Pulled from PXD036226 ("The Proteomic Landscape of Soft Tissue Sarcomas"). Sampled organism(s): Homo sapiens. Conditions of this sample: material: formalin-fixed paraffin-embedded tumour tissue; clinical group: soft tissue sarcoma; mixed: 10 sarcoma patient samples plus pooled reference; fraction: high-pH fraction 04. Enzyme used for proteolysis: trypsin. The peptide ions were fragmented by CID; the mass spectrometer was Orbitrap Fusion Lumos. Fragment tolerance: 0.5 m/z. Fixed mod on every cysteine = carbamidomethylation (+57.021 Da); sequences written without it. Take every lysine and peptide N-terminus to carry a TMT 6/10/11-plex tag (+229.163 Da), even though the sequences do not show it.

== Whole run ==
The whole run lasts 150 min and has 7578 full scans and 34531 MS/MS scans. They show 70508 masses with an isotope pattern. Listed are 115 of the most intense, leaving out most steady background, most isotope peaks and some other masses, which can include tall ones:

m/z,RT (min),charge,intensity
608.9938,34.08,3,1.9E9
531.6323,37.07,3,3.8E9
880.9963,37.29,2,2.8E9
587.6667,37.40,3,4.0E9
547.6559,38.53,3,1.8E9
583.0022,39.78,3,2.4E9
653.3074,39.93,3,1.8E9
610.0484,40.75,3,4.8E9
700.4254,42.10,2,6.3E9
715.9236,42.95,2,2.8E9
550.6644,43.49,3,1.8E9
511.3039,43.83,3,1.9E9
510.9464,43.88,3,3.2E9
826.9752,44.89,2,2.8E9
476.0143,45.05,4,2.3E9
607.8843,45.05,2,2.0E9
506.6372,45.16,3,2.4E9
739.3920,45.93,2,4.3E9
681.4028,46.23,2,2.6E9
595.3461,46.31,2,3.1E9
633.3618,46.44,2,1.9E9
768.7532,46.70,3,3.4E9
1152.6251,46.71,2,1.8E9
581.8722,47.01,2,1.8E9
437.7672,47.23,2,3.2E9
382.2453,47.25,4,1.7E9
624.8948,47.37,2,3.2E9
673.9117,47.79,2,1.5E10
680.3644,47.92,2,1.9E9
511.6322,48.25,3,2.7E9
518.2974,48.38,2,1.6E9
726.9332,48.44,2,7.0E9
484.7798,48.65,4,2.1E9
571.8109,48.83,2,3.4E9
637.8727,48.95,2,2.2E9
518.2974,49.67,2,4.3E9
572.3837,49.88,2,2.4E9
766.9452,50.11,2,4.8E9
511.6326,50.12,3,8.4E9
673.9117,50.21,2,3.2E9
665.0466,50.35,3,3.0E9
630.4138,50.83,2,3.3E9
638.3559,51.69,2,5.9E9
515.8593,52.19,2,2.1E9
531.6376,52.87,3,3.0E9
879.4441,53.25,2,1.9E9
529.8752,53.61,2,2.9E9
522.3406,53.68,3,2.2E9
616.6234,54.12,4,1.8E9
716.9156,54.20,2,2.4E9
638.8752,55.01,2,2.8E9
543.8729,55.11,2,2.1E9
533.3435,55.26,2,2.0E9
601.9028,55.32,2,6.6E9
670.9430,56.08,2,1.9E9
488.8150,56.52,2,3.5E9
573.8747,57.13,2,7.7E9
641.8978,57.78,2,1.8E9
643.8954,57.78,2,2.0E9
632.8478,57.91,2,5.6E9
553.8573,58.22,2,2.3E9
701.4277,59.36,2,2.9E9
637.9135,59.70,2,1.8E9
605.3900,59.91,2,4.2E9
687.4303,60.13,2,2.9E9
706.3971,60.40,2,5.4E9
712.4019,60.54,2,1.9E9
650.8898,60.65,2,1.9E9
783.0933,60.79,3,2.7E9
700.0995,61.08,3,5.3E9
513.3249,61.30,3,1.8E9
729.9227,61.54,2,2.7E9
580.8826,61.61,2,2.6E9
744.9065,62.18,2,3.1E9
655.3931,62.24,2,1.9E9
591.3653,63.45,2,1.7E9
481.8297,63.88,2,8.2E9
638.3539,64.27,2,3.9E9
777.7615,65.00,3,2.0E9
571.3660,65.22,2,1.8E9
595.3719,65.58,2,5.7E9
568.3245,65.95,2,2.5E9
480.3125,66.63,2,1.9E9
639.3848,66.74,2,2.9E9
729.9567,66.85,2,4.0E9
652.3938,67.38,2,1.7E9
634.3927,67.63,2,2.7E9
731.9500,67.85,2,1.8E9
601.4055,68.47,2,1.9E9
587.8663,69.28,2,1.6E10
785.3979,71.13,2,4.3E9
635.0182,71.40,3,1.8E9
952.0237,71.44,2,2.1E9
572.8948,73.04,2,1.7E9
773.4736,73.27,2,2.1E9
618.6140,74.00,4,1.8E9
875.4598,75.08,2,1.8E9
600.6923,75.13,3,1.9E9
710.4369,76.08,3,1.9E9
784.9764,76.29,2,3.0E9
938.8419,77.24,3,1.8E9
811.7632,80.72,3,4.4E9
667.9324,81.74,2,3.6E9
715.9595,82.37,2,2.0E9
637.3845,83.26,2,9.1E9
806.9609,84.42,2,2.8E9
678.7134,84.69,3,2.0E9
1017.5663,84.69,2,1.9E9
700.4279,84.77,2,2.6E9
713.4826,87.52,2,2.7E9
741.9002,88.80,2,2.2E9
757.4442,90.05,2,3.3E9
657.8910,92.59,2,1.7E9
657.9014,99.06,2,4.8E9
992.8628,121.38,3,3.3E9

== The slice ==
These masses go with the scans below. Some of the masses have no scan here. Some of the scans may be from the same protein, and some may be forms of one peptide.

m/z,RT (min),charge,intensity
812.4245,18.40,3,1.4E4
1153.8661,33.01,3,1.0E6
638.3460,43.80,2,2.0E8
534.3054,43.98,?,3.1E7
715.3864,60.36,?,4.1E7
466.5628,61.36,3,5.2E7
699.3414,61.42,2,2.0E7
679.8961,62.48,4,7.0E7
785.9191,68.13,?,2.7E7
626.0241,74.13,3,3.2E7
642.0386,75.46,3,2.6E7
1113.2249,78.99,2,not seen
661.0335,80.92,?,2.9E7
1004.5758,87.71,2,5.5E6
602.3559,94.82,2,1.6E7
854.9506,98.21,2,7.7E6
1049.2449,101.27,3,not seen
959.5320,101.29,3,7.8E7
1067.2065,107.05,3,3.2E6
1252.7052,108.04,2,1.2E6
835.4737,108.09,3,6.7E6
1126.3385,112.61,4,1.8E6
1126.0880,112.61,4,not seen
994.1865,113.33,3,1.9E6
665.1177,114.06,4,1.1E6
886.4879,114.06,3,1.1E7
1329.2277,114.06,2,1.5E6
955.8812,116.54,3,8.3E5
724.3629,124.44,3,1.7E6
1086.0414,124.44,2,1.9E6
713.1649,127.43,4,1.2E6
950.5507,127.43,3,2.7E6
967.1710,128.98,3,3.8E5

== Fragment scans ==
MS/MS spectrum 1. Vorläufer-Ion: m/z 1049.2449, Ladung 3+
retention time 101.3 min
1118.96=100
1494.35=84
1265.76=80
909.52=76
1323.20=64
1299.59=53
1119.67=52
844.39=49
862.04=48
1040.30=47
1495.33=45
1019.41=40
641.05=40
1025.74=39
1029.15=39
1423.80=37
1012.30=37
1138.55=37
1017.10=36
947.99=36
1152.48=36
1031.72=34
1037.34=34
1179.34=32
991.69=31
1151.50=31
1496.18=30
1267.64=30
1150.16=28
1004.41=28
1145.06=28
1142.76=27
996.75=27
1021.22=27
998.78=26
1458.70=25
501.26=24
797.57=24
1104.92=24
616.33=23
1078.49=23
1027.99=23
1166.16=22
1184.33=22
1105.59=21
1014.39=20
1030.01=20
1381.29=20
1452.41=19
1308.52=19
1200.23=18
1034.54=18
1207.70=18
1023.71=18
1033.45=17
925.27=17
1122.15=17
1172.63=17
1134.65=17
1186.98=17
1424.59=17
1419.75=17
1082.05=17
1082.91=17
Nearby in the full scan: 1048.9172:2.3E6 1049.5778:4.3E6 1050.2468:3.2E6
Peak identities:
y6 909.52
y10++ 797.57
y11++ +E 862.04
y13++ +GD 947.99
y15++ +FI 1078.49
y16++ +F 1151.50
y18++ +LD 1265.76
y19++ +D 1323.20
b3 +GVD 501.26
b4 +D 616.33
b6 +LD 844.39
b8 +FF 1138.55
b10 +IG 1308.52
b11 +D 1423.80
b16++ 1118.96
b19++ +PTY 1299.59
y16-H2O++ 1142.76
y17-H2O++ 1200.23
Ranked matches:
1) GVDDLDFFIGDEAIE(+14.02)KPTYATK	75%
2) GVDDLDFFIGDE(+14.02)AIEKPTYATK	10%
From: Actin-related protein 3 (ACTR3, P61158)

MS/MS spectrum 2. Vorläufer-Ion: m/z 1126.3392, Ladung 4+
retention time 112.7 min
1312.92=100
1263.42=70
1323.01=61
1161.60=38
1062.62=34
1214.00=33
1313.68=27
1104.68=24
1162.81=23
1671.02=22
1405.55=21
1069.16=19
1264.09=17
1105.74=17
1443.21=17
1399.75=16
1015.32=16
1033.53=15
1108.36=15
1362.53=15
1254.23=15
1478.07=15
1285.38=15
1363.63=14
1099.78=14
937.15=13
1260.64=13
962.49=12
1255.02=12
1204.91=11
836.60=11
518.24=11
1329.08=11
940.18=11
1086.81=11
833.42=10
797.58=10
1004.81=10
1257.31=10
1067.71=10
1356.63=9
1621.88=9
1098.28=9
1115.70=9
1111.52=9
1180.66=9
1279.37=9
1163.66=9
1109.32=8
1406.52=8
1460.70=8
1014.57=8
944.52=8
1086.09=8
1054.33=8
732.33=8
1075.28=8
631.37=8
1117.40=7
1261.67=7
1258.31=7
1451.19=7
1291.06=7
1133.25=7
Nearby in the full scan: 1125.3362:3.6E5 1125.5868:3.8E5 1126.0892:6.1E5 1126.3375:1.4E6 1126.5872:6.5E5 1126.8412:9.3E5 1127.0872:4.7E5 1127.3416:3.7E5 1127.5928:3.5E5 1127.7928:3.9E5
Peak identities:
y4 518.24
y5 +L 631.37
y6 +T 732.33
y7 +T 833.42
y8 +E 962.49
y9 +A 1033.53
y10 +A 1104.68
y11 +G 1161.60
y12 +V 1260.64
y14 +AE 1460.70
b12++ 1004.81
b13++ +E 1069.16
b16++ +STT 1214.00
b17++ +V 1263.42
b18++ +V 1312.92
b21++ +TTQ 1478.07
b25++ 1671.02
y8-H2O 944.52
y10 iso1 1105.74
y12 iso1 1261.67
Ranked matches:
1) EELDKYWSQQIEESTTVVTTQSAEVGAAETTLTELR as its M+1 isotope	95%
From: Keratin, type I cytoskeletal 18 (KRT18, P05783) (or a close relative)

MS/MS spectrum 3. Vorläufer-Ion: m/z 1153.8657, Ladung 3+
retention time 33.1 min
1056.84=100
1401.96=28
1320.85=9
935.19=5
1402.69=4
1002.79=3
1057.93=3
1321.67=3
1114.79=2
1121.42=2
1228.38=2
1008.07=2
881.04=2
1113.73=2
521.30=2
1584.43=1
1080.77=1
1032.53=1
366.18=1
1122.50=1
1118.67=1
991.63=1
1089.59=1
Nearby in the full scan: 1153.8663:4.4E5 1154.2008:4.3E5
Peak identities: none
Ranked matches: no confident match

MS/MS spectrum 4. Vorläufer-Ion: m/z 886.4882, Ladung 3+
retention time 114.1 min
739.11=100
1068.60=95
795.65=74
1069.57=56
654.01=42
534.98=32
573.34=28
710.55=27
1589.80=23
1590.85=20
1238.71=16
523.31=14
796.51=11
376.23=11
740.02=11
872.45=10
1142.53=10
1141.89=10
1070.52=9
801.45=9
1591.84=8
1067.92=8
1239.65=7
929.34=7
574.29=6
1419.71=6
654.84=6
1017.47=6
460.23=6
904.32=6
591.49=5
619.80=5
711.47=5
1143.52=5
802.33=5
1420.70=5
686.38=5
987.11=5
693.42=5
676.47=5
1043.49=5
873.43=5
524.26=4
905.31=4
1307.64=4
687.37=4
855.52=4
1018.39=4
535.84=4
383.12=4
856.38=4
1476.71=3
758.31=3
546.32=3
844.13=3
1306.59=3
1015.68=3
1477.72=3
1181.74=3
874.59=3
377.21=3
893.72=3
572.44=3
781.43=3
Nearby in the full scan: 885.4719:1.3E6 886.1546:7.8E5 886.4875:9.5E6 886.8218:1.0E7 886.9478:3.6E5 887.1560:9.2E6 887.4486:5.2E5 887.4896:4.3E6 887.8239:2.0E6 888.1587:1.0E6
Peak identities:
y1 +K 376.23
y2 +F 523.31
y3 +Y 686.38
y4 +D 801.45
y5 +A 872.45
y7 +PV 1068.60
y7++ 534.98
y8 +L 1181.74
y8++ 591.49
y9 +G 1238.71
y9++ 619.80
y10++ +L 676.47
b2 +VM 460.23
b3 +L 573.34
b6 +PGQ 855.52
b9 +CQY 1306.59
b9++ 654.01
b10 +L 1419.71
b10++ 710.55
b11 +G 1476.71
b11++ 739.11
b12 +L 1589.80
b12++ 795.65
b13++ +P 844.13
b18++ 1141.89
y1 iso1 377.21
y2 iso1 524.26
b3 iso1 574.29
y4 iso1 802.33
y5 iso1 873.43
y7 iso1 1069.57
y9 iso1 1239.65
b10 iso1 1420.70
b11 iso1 1477.72
b12 iso1 1590.85
Ranked matches:
1) VMLPGQCQYLGLPVADYFK	99%
From: ERI1 exoribonuclease 3 (ERI3, O43414)

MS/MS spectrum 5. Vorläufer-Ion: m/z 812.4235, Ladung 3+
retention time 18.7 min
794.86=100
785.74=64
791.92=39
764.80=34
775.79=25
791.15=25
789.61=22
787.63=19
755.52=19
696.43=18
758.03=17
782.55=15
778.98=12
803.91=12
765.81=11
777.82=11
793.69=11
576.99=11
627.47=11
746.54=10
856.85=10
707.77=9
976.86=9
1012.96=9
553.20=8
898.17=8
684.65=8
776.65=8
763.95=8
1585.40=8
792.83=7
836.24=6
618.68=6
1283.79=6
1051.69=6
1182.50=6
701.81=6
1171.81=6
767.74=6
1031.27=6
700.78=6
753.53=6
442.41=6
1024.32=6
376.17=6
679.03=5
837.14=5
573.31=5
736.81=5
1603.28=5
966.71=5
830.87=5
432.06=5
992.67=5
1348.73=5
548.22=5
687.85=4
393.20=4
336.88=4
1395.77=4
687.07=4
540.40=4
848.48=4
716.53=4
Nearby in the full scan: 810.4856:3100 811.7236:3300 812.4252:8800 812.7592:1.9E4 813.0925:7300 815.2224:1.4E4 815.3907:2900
Peak identities: none
Ranked matches: unknown

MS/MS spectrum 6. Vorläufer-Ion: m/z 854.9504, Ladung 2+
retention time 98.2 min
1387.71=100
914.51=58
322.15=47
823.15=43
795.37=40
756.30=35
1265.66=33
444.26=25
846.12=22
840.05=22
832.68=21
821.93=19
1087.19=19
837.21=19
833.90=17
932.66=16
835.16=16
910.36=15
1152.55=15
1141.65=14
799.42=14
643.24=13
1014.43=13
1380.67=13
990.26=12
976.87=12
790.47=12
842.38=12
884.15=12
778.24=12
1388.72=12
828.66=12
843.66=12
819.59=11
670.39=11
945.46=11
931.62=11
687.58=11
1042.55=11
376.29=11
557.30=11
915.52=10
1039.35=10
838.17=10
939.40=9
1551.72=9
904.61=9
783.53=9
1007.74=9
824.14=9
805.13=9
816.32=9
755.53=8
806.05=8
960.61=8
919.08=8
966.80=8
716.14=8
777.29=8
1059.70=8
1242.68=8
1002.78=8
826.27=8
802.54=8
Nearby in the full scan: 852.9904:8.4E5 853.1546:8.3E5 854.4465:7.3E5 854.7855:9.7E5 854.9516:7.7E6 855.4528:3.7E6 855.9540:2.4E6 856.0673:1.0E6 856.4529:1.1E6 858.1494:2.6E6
Peak identities:
y2 +FR 322.15
y6 795.37
y7 +N(+0.98) 910.36
y8 +E 1039.35
y9 +I 1152.55
y10 +I 1265.66
y11 +D 1380.67
b2 +VD 444.26
b3 +I 557.30
b4 +I 670.39
b5 +E 799.42
b6 +N(+0.98) 914.51
b7 +Q 1042.55
b8 +V 1141.65
b10 +MD 1387.71
parent-H2O++ 846.12
b6 iso1 915.52
b10 iso1 1388.72
Ranked matches:
1) VDIIEN(+0.98)QVMDFR	99%
From: Glutathione S-transferase Mu 3 (GSTM3, P21266)

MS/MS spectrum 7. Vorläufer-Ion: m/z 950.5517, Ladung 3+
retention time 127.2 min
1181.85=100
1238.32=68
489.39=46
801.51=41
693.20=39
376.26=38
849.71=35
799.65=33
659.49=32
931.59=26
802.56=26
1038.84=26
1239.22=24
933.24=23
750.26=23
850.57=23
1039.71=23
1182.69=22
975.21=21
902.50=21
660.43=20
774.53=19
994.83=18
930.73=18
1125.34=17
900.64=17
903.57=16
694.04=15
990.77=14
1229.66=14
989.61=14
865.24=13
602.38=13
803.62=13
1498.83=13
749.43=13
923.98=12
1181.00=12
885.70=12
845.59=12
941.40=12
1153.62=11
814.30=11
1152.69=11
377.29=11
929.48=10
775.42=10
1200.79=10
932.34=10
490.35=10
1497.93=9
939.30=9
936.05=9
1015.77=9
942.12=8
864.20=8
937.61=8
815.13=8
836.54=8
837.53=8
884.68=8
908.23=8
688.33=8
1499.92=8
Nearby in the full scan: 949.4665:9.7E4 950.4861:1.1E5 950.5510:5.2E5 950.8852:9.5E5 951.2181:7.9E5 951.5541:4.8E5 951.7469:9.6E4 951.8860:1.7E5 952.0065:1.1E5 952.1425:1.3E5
Peak identities:
y1 +K 376.26
y2 +L 489.39
y3 +I 602.38
y4 +G 659.49
y5 +N(+0.98) 774.53
y6 +A 845.59
y7 +G 902.50
y8 +S 989.61
y9 +Y 1152.69
b4 688.33
b5 +L 801.51
b11++ 693.20
b12 +I 1497.93
b12++ 749.43
b13++ +E 814.30
b14++ +A 849.71
b18++ 1038.84
b21++ +N(+0.98)GI 1181.00
y7-H2O 884.68
y1 iso1 377.29
y2 iso1 490.35
y5 iso1 775.42
b5 iso1 802.56
Ranked matches:
1) IITMLPTSINAIEAYSGAN(+0.98)GILK	95%
From: 3-hydroxyisobutyrate dehydrogenase, mitochondrial (HIBADH, P31937)

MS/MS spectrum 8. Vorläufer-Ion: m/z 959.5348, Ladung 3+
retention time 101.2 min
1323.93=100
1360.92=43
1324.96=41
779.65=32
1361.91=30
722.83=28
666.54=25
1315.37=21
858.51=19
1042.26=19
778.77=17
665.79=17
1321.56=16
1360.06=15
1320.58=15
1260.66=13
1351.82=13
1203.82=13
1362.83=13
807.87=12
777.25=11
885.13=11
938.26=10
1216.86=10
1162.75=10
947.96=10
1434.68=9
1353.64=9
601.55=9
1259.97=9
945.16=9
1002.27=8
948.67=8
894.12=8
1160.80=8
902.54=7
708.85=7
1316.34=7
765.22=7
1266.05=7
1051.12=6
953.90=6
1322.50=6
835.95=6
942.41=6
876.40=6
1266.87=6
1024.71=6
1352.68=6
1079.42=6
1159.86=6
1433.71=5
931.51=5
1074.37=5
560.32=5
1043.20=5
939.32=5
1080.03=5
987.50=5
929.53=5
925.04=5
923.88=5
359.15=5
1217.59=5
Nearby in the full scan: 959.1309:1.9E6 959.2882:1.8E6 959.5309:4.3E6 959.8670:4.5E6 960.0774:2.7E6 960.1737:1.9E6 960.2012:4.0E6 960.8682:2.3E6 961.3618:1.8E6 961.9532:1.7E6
Peak identities:
y5 560.32
y7 +GC 777.25
y8 +V 876.40
y11 +AQS 1162.75
y13 +GT 1320.58
y14 +L 1433.71
y22++ 1259.97
b1 +E 359.15
b8++ 665.79
b9++ +I 722.83
b11++ +LG 807.87
b17++ 1079.42
b22++ 1351.82
y10-NH3 1074.37
b14-H2O++ 948.67
b12++ or y8-H2O 858.51
Ranked matches:
1) ELSGTIKE(+14.02)ILGTAQSVGCNVDGR	55%
2) E(+14.02)LSGTIKEILGTAQSVGCNVDGR	20%
From: Large ribosomal subunit protein uL11 (RPL12, P30050), if the peptide is right

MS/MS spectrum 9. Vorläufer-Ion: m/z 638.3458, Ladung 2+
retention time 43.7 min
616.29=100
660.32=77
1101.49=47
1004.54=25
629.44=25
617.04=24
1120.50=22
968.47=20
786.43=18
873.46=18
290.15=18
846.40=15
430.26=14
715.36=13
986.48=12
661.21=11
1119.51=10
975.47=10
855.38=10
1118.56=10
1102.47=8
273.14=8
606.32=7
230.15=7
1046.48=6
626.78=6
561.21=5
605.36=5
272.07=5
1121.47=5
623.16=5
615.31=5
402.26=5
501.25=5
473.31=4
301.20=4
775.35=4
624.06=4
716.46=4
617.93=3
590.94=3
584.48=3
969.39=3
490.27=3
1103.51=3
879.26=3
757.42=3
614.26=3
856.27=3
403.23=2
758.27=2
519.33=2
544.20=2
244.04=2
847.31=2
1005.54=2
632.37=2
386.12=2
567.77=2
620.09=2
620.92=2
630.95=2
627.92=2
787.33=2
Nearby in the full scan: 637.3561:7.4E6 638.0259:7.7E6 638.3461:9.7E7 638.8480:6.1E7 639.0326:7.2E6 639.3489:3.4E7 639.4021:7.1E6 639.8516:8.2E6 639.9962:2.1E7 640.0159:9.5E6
Peak identities:
y2 +N(+0.98)R 290.15
y3 +L 403.23
y4 +S 490.27
y5 +A 561.21
y6 +V 660.32
y7 +D 775.35
y8 +A 846.40
y9 +E 975.47
b1 +A 301.20
b2 +E 430.26
b3 +A 501.25
b4 +D 616.29
b5 +V 715.36
b6 +A 786.43
b7 +S 873.46
b8 +L 986.48
b9 +N(+0.98) 1101.49
y2-H2O 272.07
y3-NH3 386.12
y5-NH3 544.20
y7-H2O 757.42
b7-H2O 855.38
b8-H2O 968.47
a2 402.26
y2-NH3 or a1 273.14
parent-H2O++ 629.44
y6 iso1 661.21
b5 iso1 716.46
b6 iso1 787.33
y8 iso1 847.31
b7-H2O iso1 856.27
b8-H2O iso1 969.39
b9 iso1 1102.47
Ranked matches:
1) AEADVASLN(+0.98)R	99%
From: Tropomyosin alpha-1 chain (TPM1, P09493) (or a close relative)

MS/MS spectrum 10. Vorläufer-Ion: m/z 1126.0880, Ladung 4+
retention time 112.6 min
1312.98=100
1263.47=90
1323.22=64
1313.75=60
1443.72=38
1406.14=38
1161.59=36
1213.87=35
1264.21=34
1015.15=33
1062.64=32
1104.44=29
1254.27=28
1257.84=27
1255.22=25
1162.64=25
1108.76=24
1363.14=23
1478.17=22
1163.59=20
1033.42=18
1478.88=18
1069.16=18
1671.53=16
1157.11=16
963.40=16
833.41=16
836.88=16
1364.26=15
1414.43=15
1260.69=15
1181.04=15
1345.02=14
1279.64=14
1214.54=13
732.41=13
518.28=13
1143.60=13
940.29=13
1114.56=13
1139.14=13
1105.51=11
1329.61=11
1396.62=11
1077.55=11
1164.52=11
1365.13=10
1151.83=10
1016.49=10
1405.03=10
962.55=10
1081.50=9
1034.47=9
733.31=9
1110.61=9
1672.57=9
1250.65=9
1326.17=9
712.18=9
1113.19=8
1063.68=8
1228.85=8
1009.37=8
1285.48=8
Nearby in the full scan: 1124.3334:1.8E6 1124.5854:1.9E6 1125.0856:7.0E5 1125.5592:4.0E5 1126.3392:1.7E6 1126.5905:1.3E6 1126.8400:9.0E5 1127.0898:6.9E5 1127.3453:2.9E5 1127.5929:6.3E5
Peak identities:
y4 518.28
y6 +TL 732.41
y7 +T 833.41
y8 +E 962.55
y9 +A 1033.42
y10 +A 1104.44
y11 +G 1161.59
y12 +V 1260.69
b13++ 1069.16
b16++ +STT 1213.87
b17++ +V 1263.47
b18++ +V 1312.98
b19++ +T 1363.14
b21++ +TQ 1478.17
y9-NH3 1016.49
y14-NH3 1443.72
y9 iso1 1034.47
y10 iso1 1105.51
y11 iso1 1162.64
Ranked matches:
1) EELDKYWSQQIEESTTVVTTQSAEVGAAETTLTELR	99%
From: Keratin, type I cytoskeletal 18 (KRT18, P05783) (or a close relative)

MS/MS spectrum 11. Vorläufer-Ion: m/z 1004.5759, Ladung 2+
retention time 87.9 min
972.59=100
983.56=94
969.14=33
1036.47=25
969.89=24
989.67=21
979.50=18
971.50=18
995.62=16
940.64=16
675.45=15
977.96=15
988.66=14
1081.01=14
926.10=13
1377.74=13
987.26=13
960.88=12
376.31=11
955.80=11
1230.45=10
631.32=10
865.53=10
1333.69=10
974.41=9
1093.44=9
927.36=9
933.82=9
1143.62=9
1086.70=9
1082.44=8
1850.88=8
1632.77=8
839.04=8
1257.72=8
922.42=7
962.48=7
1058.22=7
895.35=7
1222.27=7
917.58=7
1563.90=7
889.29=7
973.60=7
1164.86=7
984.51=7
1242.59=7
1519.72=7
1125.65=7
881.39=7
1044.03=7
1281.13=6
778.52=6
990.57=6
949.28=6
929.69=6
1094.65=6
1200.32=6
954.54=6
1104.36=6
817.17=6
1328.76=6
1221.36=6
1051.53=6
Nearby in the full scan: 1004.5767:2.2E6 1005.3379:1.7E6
Peak identities:
y1 +K 376.31
y3 +WL 675.45
y6 +PSI 972.59
y7 +N 1086.70
y8 +G 1143.62
y10 +FS 1377.74
y12 +SV 1563.90
b4 631.32
b5 +F 778.52
b6 +S 865.53
b7 +G 922.42
b8 +N 1036.47
b11 +PSI 1333.69
b12 +W 1519.72
b13 +L 1632.77
y6-H2O 954.54
y8-H2O 1125.65
parent-H2O++ 995.62
y6 iso1 973.60
Ranked matches:
1) SQSVFSGNPSIWLK	99%
From: Transmembrane protein 214 (TMEM214, Q6NUQ4)

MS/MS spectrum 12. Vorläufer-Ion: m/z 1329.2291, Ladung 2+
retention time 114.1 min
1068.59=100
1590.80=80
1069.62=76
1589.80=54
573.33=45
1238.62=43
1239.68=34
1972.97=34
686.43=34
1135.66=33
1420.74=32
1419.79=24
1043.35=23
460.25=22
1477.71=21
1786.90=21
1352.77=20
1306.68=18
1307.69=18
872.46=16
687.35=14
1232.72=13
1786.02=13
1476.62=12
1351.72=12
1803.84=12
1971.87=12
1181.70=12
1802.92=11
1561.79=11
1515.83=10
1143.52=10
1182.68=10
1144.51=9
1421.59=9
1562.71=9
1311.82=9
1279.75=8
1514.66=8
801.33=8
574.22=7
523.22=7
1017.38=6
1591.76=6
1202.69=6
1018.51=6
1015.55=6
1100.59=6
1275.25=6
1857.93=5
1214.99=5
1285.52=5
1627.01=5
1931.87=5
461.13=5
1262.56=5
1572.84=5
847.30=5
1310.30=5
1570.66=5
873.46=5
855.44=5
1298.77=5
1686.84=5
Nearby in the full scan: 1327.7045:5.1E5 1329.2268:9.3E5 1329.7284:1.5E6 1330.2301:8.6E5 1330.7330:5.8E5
The same neutral mass as scan 4, at another charge and at about the same time. Shared peaks include scan 4's b12, y2, y3, y4, y5, y7, y8 and y9.
Peak identities:
y2 +FK 523.22
y3 +Y 686.43
y4 +D 801.33
y5 +A 872.46
y7 +PV 1068.59
y8 +L 1181.70
y9 +G 1238.62
y10 +L 1351.72
y11 +Y 1514.66
y13 +CQ 1802.92
y16++ +PGQ 1043.35
b2 +VM 460.25
b3 +L 573.33
b7 1015.55
b8 +Q 1143.52
b9 +Y 1306.68
b10 +L 1419.79
b11 +G 1476.62
b12 +L 1589.80
b13 +P 1686.84
b14 +V 1786.02
b16 +AD 1971.87
b12-NH3 1572.84
a12 1561.79
b2 iso1 461.13
b3 iso1 574.22
y3 iso1 687.35
y5 iso1 873.46
y7 iso1 1069.62
y8 iso1 1182.68
y9 iso1 1239.68
b9 iso1 1307.69
y13 iso1 1803.84
Ranked matches:
1) VMLPGQCQYLGLPVADYFK	99%
From: ERI1 exoribonuclease 3 (ERI3, O43414)

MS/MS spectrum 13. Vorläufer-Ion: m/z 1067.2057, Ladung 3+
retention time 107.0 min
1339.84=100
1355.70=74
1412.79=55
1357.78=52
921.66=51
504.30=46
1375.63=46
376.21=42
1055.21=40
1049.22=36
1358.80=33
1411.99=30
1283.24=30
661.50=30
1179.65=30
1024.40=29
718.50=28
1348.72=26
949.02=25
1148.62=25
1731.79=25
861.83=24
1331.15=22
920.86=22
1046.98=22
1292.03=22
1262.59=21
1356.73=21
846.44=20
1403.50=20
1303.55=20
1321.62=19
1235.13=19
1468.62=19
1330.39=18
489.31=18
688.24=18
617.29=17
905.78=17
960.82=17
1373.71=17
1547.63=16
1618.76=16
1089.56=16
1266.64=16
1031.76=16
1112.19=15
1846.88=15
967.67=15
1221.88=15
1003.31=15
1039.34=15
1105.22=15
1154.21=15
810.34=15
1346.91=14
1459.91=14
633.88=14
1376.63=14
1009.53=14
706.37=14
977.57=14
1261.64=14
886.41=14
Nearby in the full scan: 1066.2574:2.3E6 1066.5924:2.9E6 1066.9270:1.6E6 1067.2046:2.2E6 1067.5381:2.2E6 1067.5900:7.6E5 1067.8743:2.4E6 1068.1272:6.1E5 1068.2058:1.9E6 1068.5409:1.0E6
Peak identities:
y1 +K 376.21
y2 +Q 504.30
y3 +I 617.29
y4 +T 718.50
y5 +Q 846.44
y6 +M 977.57
y6++ 489.31
y8 +N(+0.98)S 1179.65
y9 +S 1266.64
y9++ 633.88
y11 +DS 1468.62
y20++ 1221.88
b6 886.41
b9 +DFN 1262.59
b10 +L 1375.63
b12 +GD 1547.63
b13 +A 1618.76
b13++ 810.34
b14 +L 1731.79
b15 +D 1846.88
b16++ +S 967.67
b19++ +SN(+0.98)S 1112.19
b22++ +MQT 1292.03
b23++ +I 1348.72
b24++ +Q 1412.79
b22-H2O++ 1283.24
b23-H2O++ 1339.84
b8 or y19-H2O++ 1148.62
b10 iso1 1376.63
Ranked matches:
1) LLEDGEDFNLGDALDSSN(+0.98)SMQTIQK	95%
From: Keratin, type I cytoskeletal 18 (KRT18, P05783) (or a close relative)

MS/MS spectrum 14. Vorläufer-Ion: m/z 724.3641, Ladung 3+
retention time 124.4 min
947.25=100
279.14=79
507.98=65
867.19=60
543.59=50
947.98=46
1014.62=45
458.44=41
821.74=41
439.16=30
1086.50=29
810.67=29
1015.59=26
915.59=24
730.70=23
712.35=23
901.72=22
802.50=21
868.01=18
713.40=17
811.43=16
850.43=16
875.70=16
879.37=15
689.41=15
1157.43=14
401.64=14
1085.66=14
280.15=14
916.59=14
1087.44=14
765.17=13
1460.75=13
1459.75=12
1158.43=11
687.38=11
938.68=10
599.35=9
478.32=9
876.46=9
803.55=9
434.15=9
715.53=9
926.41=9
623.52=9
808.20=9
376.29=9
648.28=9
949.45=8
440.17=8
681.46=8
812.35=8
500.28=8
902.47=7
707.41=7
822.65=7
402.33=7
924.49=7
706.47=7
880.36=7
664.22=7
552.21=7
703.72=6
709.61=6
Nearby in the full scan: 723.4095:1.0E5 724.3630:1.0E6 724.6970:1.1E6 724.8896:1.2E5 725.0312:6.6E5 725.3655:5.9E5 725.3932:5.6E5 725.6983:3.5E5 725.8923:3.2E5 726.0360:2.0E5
Peak identities:
y2 +PY 279.14
y3 +C 439.16
y4 +L 552.21
y5 +C 712.35
y7 +DV 926.41
y8 +C 1086.50
y9 +A 1157.43
b2 +TF 478.32
b4 +PN 689.41
b5 +L 802.50
b6 +L 915.59
b6++ 458.44
b7 +V 1014.62
b7++ 507.98
b8 +A 1085.66
b8++ 543.59
b9++ +C 623.52
b11 +DV 1459.75
b11++ 730.70
b12++ +C 810.67
b13++ +L 867.19
b14++ +C 947.25
y3 iso1 440.17
b5 iso1 803.55
b6 iso1 916.59
b7 iso1 1015.59
y8 iso1 1087.44
y9 iso1 1158.43
b11 iso1 1460.75
Ranked matches:
1) TFPNLLVACDVCLCPY	99%
From: Delta-aminolevulinic acid dehydratase (ALAD, P13716)

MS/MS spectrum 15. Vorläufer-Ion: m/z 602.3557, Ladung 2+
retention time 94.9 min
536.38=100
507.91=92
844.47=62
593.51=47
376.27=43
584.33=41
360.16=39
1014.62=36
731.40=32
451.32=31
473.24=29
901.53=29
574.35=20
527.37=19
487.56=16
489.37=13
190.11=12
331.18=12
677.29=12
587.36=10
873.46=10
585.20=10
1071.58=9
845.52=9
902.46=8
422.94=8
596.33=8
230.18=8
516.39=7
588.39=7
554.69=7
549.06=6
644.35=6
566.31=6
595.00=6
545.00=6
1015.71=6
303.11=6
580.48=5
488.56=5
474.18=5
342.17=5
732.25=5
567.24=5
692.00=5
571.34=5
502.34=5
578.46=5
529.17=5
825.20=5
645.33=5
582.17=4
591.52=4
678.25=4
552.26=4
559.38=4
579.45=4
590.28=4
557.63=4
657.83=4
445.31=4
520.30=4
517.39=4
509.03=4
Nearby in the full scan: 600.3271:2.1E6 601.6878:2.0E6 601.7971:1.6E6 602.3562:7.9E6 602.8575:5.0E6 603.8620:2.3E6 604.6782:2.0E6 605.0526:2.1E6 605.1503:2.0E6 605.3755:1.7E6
Peak identities:
y2 +GN 190.11
y4 +GL 360.16
y5 +I 473.24
y7 +GF 677.29
y9 +PV 873.46
b1 +T 331.18
b3 +PV 527.37
b4 +G 584.33
b5 +F 731.40
b6 +I 844.47
b7 +G 901.53
b8 +L 1014.62
b9 +G 1071.58
y4-H2O 342.17
b4-H2O 566.31
parent-H2O++ 593.51
y5 iso1 474.18
b4 iso1 585.20
y7 iso1 678.25
b5 iso1 732.25
b6 iso1 845.52
b7 iso1 902.46
b8 iso1 1015.71
Ranked matches:
1) TPVGFIGLGN	99%
From: 3-hydroxyisobutyrate dehydrogenase, mitochondrial (HIBADH, P31937)

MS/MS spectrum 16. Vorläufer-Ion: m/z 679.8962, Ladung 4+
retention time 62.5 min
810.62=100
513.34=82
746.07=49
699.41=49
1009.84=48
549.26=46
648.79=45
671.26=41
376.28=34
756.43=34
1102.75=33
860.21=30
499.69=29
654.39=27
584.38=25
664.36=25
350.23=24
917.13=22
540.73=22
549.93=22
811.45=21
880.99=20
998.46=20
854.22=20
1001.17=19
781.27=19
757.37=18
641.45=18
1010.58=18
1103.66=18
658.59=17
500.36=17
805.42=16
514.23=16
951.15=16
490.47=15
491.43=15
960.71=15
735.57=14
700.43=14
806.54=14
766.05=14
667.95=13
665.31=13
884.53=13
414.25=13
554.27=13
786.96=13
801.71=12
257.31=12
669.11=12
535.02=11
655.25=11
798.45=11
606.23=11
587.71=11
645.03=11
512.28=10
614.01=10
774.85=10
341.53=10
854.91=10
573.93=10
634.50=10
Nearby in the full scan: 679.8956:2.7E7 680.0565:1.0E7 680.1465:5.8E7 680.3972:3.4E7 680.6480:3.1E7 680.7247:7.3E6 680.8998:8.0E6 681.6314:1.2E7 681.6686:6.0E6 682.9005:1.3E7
Peak identities:
y1 +K 376.28
y3 +WH 699.41
y3++ 350.23
y4 +V 798.45
y9++ 810.62
y10++ +V 860.21
y11++ +N 917.13
b2 +AI 414.25
b4 +VA 584.38
b5 +G 641.45
b6 +D 756.43
b7 +Q 884.53
b8 +N 998.46
b9++ +V 549.26
b12++ +E(+14.02)YK 880.99
b15++ +GTV 1009.84
b14-H2O++ 951.15
y2++ or b3++ 257.31
y2 or b3 513.34
y15++ or b16++ 1102.75
y3 iso1 700.43
b6 iso1 757.37
Ranked matches:
1) AIVAGDQNVE(+14.02)YKGTVWHK	35%
From: Isoform 1 of Four and a half LIM domains protein 1 (FHL1, Q13642-1) (or a close relative), if the peptide is right

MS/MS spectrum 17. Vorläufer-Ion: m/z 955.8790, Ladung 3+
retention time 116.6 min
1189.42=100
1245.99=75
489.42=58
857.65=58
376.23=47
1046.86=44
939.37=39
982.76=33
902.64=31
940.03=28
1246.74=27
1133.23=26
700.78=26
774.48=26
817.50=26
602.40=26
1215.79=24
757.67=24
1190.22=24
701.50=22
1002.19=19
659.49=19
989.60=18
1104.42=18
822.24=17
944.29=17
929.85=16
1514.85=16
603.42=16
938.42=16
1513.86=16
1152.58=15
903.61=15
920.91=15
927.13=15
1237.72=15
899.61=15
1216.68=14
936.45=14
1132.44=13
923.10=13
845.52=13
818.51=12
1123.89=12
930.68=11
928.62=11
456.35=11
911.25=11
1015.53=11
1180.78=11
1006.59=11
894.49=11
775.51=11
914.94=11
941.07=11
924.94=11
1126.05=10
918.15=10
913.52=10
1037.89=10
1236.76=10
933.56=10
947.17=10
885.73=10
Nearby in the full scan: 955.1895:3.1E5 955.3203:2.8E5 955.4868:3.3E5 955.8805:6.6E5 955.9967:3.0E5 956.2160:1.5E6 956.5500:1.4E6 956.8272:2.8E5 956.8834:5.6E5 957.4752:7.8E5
Compared with scan 7, this peptide measures about 15.98 Da heavier. The peaks in common include scan 7's y2, y3, y4, y5, y6, y7, y8 and y9. Shifted by that mass, divided by the ion's charge: scan 7's b5 to 817.50, b12 to 1513.86, b12++ to 757.67, b13++ to 822.24, b14++ to 857.65.
Peak identities:
y1 +K 376.23
y2 +L 489.42
y3 +I 602.40
y4 +G 659.49
y5 +N(+0.98) 774.48
y6 +A 845.52
y7 +G 902.64
y8 +S 989.60
y9 +Y 1152.58
b2 +II 456.35
b5 +TM(+15.99)L 817.50
b7 +PT 1015.53
b9 +SI 1215.79
b12 +NAI 1513.86
b12++ 757.67
b13++ +E 822.24
b14++ +A 857.65
b15++ +Y 939.37
b16++ +S 982.76
b18++ +GA 1046.86
b19++ +N(+0.98) 1104.42
b21++ +GI 1189.42
b22++ +L 1245.99
b17-H2O++ 1002.19
b22-H2O++ 1236.76
y5 iso1 775.51
b5 iso1 818.51
y7 iso1 903.61
b9 iso1 1216.68
b12 iso1 1514.85
Ranked matches:
1) IITM(+15.99)LPTSINAIEAYSGAN(+0.98)GILK	95%
From: 3-hydroxyisobutyrate dehydrogenase, mitochondrial (HIBADH, P31937)

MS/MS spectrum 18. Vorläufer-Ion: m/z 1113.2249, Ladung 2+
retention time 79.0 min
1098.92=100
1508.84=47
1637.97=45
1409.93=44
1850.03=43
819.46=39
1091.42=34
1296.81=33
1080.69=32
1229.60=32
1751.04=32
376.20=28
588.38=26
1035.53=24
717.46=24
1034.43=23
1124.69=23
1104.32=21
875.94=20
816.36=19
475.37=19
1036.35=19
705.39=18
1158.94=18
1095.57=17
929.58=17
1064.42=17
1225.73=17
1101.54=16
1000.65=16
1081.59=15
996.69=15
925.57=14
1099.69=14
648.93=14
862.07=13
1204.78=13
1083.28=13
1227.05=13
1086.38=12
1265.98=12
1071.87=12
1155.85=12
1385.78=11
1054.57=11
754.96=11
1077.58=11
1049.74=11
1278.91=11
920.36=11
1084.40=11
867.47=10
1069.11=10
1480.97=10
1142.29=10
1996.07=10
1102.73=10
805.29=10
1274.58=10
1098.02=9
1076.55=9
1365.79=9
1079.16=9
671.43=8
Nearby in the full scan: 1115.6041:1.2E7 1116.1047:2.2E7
Peak identities: none
Ranked matches: no peptide assigned

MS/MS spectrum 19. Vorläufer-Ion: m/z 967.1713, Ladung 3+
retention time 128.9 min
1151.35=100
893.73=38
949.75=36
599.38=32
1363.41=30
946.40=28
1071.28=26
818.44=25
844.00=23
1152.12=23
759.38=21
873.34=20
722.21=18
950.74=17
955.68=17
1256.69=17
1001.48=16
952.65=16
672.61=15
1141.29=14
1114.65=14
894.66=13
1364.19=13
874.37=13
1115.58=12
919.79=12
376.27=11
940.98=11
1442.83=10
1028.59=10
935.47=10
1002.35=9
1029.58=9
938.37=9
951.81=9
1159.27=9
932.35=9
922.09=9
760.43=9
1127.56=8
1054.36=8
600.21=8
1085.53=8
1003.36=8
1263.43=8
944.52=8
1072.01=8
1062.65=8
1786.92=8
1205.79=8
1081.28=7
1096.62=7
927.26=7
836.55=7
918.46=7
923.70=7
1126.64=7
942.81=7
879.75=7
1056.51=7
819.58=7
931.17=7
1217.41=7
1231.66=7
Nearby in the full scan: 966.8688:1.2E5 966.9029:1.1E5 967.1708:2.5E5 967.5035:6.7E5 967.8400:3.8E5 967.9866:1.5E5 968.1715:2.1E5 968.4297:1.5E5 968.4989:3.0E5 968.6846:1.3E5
Peak identities:
y5 599.38
y6 +C 759.38
y7 +N 873.34
y8 +Q 1001.48
y9 +I 1114.65
b5 818.44
b7 +PI 1028.59
b11 1442.83
b11++ 722.21
b13++ +DE 844.00
b14++ +V 893.73
b15++ +I 949.75
b17++ +QN 1071.28
b18++ +C 1151.35
b22++ 1363.41
b15-H2O++ 940.98
y5 iso1 600.21
y6 iso1 760.43
b5 iso1 819.58
y7 iso1 874.37
y8 iso1 1002.35
Ranked matches:
1) PDFTQPISEVVDEVIQNCPIDVR	90%
From: Actin-related protein 3 (ACTR3, P61158)

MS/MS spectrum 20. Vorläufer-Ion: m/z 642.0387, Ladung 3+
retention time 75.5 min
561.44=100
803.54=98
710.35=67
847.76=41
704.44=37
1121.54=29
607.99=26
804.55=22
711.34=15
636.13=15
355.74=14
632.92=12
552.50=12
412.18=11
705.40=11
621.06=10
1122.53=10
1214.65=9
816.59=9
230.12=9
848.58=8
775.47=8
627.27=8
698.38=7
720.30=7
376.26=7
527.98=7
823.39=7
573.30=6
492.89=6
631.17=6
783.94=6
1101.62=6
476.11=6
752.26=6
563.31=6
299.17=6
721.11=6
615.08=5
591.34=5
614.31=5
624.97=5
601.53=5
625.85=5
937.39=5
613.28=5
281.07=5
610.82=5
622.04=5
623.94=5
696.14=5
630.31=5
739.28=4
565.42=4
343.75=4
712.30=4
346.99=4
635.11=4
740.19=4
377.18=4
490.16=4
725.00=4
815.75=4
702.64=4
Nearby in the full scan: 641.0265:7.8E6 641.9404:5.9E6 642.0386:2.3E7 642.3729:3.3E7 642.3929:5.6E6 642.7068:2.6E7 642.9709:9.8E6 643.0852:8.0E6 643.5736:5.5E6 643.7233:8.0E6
Peak identities:
y5 613.28
y6 +P 710.35
y6++ 355.74
y7 +L 823.39
y7++ 412.18
y8 +N 937.39
y10 +PS 1121.54
y10++ 561.44
y11++ +V 610.82
b3 +FIT 591.34
b4 +L 704.44
b5 +V 803.54
b8 +PSN 1101.62
b9 +L 1214.65
b9++ 607.99
b11++ +PH 725.00
y10-H2O++ 552.50
b3-H2O 573.30
a3 563.31
a5 775.47
parent-H2O+++ 636.13
b4 iso1 705.40
y6 iso1 711.34
b5 iso1 804.55
y10 iso1 1122.53
Ranked matches:
1) FITLVPSNLPHEATR	99%
From: Cytochrome P450 2E1 (CYP2E1, P05181)

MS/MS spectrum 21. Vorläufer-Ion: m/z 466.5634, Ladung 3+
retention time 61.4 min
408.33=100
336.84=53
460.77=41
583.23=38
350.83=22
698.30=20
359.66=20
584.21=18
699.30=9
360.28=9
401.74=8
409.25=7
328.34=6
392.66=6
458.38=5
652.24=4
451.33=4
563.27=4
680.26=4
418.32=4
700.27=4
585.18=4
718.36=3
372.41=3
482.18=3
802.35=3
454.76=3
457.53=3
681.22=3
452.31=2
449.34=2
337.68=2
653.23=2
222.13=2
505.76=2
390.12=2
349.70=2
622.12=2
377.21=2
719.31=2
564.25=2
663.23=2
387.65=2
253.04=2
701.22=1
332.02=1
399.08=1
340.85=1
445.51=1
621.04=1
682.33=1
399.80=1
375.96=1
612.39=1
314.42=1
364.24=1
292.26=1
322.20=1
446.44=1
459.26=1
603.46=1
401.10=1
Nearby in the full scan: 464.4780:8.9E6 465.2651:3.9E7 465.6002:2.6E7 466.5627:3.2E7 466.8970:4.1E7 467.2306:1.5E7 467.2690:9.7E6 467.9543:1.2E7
Peak identities:
y3 +CFR 482.18
y4 +T 583.23
y5 +D 698.30
y6++ +H 418.32
b2 +FW 563.27
b3++ +H 350.83
b4++ +D 408.33
y5-H2O 680.26
parent-H2O+++ 460.77
b2 iso1 564.25
y4 iso1 584.21
y5 iso1 699.30
Ranked matches:
1) FWHDTCFR	99%
From: Isoform 1 of Four and a half LIM domains protein 1 (FHL1, Q13642-1) (or a close relative)

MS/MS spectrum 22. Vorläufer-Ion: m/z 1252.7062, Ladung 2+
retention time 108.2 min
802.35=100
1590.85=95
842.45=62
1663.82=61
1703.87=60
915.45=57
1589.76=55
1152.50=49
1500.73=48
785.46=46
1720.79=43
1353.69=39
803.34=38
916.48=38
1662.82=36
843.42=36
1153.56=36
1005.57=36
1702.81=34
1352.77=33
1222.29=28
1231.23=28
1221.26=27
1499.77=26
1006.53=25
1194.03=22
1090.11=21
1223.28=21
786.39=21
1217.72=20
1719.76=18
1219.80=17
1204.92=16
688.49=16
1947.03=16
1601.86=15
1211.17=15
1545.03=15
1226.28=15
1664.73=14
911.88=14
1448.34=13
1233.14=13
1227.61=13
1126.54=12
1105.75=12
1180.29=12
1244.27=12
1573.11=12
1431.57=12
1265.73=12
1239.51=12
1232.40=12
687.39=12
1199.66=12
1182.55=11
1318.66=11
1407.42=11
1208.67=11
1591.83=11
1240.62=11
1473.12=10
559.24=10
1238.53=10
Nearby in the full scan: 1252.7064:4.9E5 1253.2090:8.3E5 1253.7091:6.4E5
Peak identities:
y5 688.49
y6 +P 785.46
y7 +G 842.45
y8 +Y 1005.57
y9 +F 1152.50
y10 +L 1265.73
y13 +PNL 1589.76
y14 +L 1702.81
b3 +SLE 559.24
b5 +GA 687.39
b6 +D 802.35
b7 +L 915.45
b9 +PN 1126.54
b10 +L 1239.51
b11 +L 1352.77
b12 +F 1499.77
b13 +Y 1662.82
b14 +G 1719.76
y6 iso1 786.39
b6 iso1 803.34
y7 iso1 843.42
b7 iso1 916.48
y8 iso1 1006.53
y9 iso1 1153.56
b10 iso1 1240.62
Ranked matches:
1) SLEGADLPNLLFYGPPGTGK	99%
From: Replication factor C subunit 4 (RFC4, P35249)

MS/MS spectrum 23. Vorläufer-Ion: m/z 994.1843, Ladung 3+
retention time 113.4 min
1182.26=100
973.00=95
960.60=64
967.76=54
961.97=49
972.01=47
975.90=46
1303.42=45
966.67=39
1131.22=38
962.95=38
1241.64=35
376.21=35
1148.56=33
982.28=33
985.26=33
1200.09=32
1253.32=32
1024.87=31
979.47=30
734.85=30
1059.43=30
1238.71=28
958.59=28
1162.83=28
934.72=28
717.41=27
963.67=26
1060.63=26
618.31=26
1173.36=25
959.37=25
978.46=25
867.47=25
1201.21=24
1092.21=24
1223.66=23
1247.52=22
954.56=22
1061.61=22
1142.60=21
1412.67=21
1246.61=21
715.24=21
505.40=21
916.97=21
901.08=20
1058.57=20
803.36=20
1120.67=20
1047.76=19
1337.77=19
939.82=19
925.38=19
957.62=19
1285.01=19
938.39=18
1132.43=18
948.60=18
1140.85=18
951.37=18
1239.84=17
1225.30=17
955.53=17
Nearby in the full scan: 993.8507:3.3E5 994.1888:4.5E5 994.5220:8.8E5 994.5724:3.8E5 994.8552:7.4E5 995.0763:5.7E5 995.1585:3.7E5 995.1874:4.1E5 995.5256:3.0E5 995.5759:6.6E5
Peak identities:
y1 +K 376.21
y2 +E 505.40
y3 +L 618.31
y4 +V 717.41
y20++ 1247.52
b5 715.24
b9 1142.60
b10 +V 1241.64
b13++ +CGF 803.36
b16++ +SNL 960.60
b17++ +E 1024.87
b20++ +SQV 1182.26
b22++ +LE 1303.42
y16-H2O++ 1047.76
b8-H2O 938.39
b10-H2O 1223.66
b18-H2O++ 1059.43
b21++ or y20-H2O++ 1238.71
Ranked matches:
1) AEGDLGPSWVCGFSNLESQVLEK	90%
From: Tubulin-specific chaperone C (TBCC, Q15814)

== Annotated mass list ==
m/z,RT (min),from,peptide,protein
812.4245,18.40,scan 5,unknown,-
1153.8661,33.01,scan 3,unknown,-
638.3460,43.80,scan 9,AEADVASLN(+0.98)R,TPM1 (or a close relative)
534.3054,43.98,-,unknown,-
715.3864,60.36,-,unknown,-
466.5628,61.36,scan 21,FWHDTCFR,FHL1 (or a close relative)
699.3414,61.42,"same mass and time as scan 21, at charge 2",FWHDTCFR,FHL1 (or a close relative)
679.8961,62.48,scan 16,AIVAGDQNVE(+14.02)YKGTVWHK (only a guess),"FHL1 (or a close relative), if the peptide is right"
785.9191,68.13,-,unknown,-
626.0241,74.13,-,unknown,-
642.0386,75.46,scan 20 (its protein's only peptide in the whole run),FITLVPSNLPHEATR,CYP2E1 (rests on one peptide)
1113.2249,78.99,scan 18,unknown,-
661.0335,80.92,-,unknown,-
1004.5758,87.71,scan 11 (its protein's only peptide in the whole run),SQSVFSGNPSIWLK,TMEM214 (rests on one peptide)
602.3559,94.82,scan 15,TPVGFIGLGN,HIBADH
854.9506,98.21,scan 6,VDIIEN(+0.98)QVMDFR,GSTM3
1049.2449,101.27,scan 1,GVDDLDFFIGDEAIE(+14.02)KPTYATK (site uncertain),ACTR3
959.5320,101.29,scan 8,ELSGTIKE(+14.02)ILGTAQSVGCNVDGR (uncertain),"RPL12, if the peptide is right"
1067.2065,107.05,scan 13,LLEDGEDFNLGDALDSSN(+0.98)SMQTIQK,KRT18 (or a close relative)
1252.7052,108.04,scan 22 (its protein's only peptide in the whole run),SLEGADLPNLLFYGPPGTGK,RFC4 (rests on one peptide)
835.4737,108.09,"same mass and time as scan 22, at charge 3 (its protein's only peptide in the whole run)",SLEGADLPNLLFYGPPGTGK,RFC4 (rests on one peptide)
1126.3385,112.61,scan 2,EELDKYWSQQIEESTTVVTTQSAEVGAAETTLTELR as its M+1 isotope,KRT18 (or a close relative)
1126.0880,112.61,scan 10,EELDKYWSQQIEESTTVVTTQSAEVGAAETTLTELR,KRT18 (or a close relative)
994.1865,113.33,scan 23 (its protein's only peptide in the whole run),AEGDLGPSWVCGFSNLESQVLEK,TBCC (rests on one peptide)
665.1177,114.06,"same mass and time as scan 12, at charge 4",VMLPGQCQYLGLPVADYFK,ERI3
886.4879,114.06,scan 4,VMLPGQCQYLGLPVADYFK,ERI3
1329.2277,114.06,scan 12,VMLPGQCQYLGLPVADYFK,ERI3
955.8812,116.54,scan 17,IITM(+15.99)LPTSINAIEAYSGAN(+0.98)GILK,HIBADH
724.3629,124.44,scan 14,TFPNLLVACDVCLCPY,ALAD
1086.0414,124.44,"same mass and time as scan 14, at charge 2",TFPNLLVACDVCLCPY,ALAD
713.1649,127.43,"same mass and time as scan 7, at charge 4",IITMLPTSINAIEAYSGAN(+0.98)GILK,HIBADH
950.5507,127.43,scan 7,IITMLPTSINAIEAYSGAN(+0.98)GILK,HIBADH
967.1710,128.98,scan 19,PDFTQPISEVVDEVIQNCPIDVR,ACTR3

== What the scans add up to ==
- Scans 1 and 19: 2 peptides of Actin-related protein 3 (ACTR3, P61158). These scans cover residues 54-75 and 290-312 of its 418 residues.
- Scans 2, 10 and 13: 2 peptides of Keratin, type I cytoskeletal 18 (KRT18, P05783). These scans cover residues 265-300 and 383-407 of its 430 residues.
- Scans 7, 15 and 17: 2 peptides of 3-hydroxyisobutyrate dehydrogenase, mitochondrial (HIBADH, P31937). These scans cover residues 40-49 and 99-121 of its 336 residues.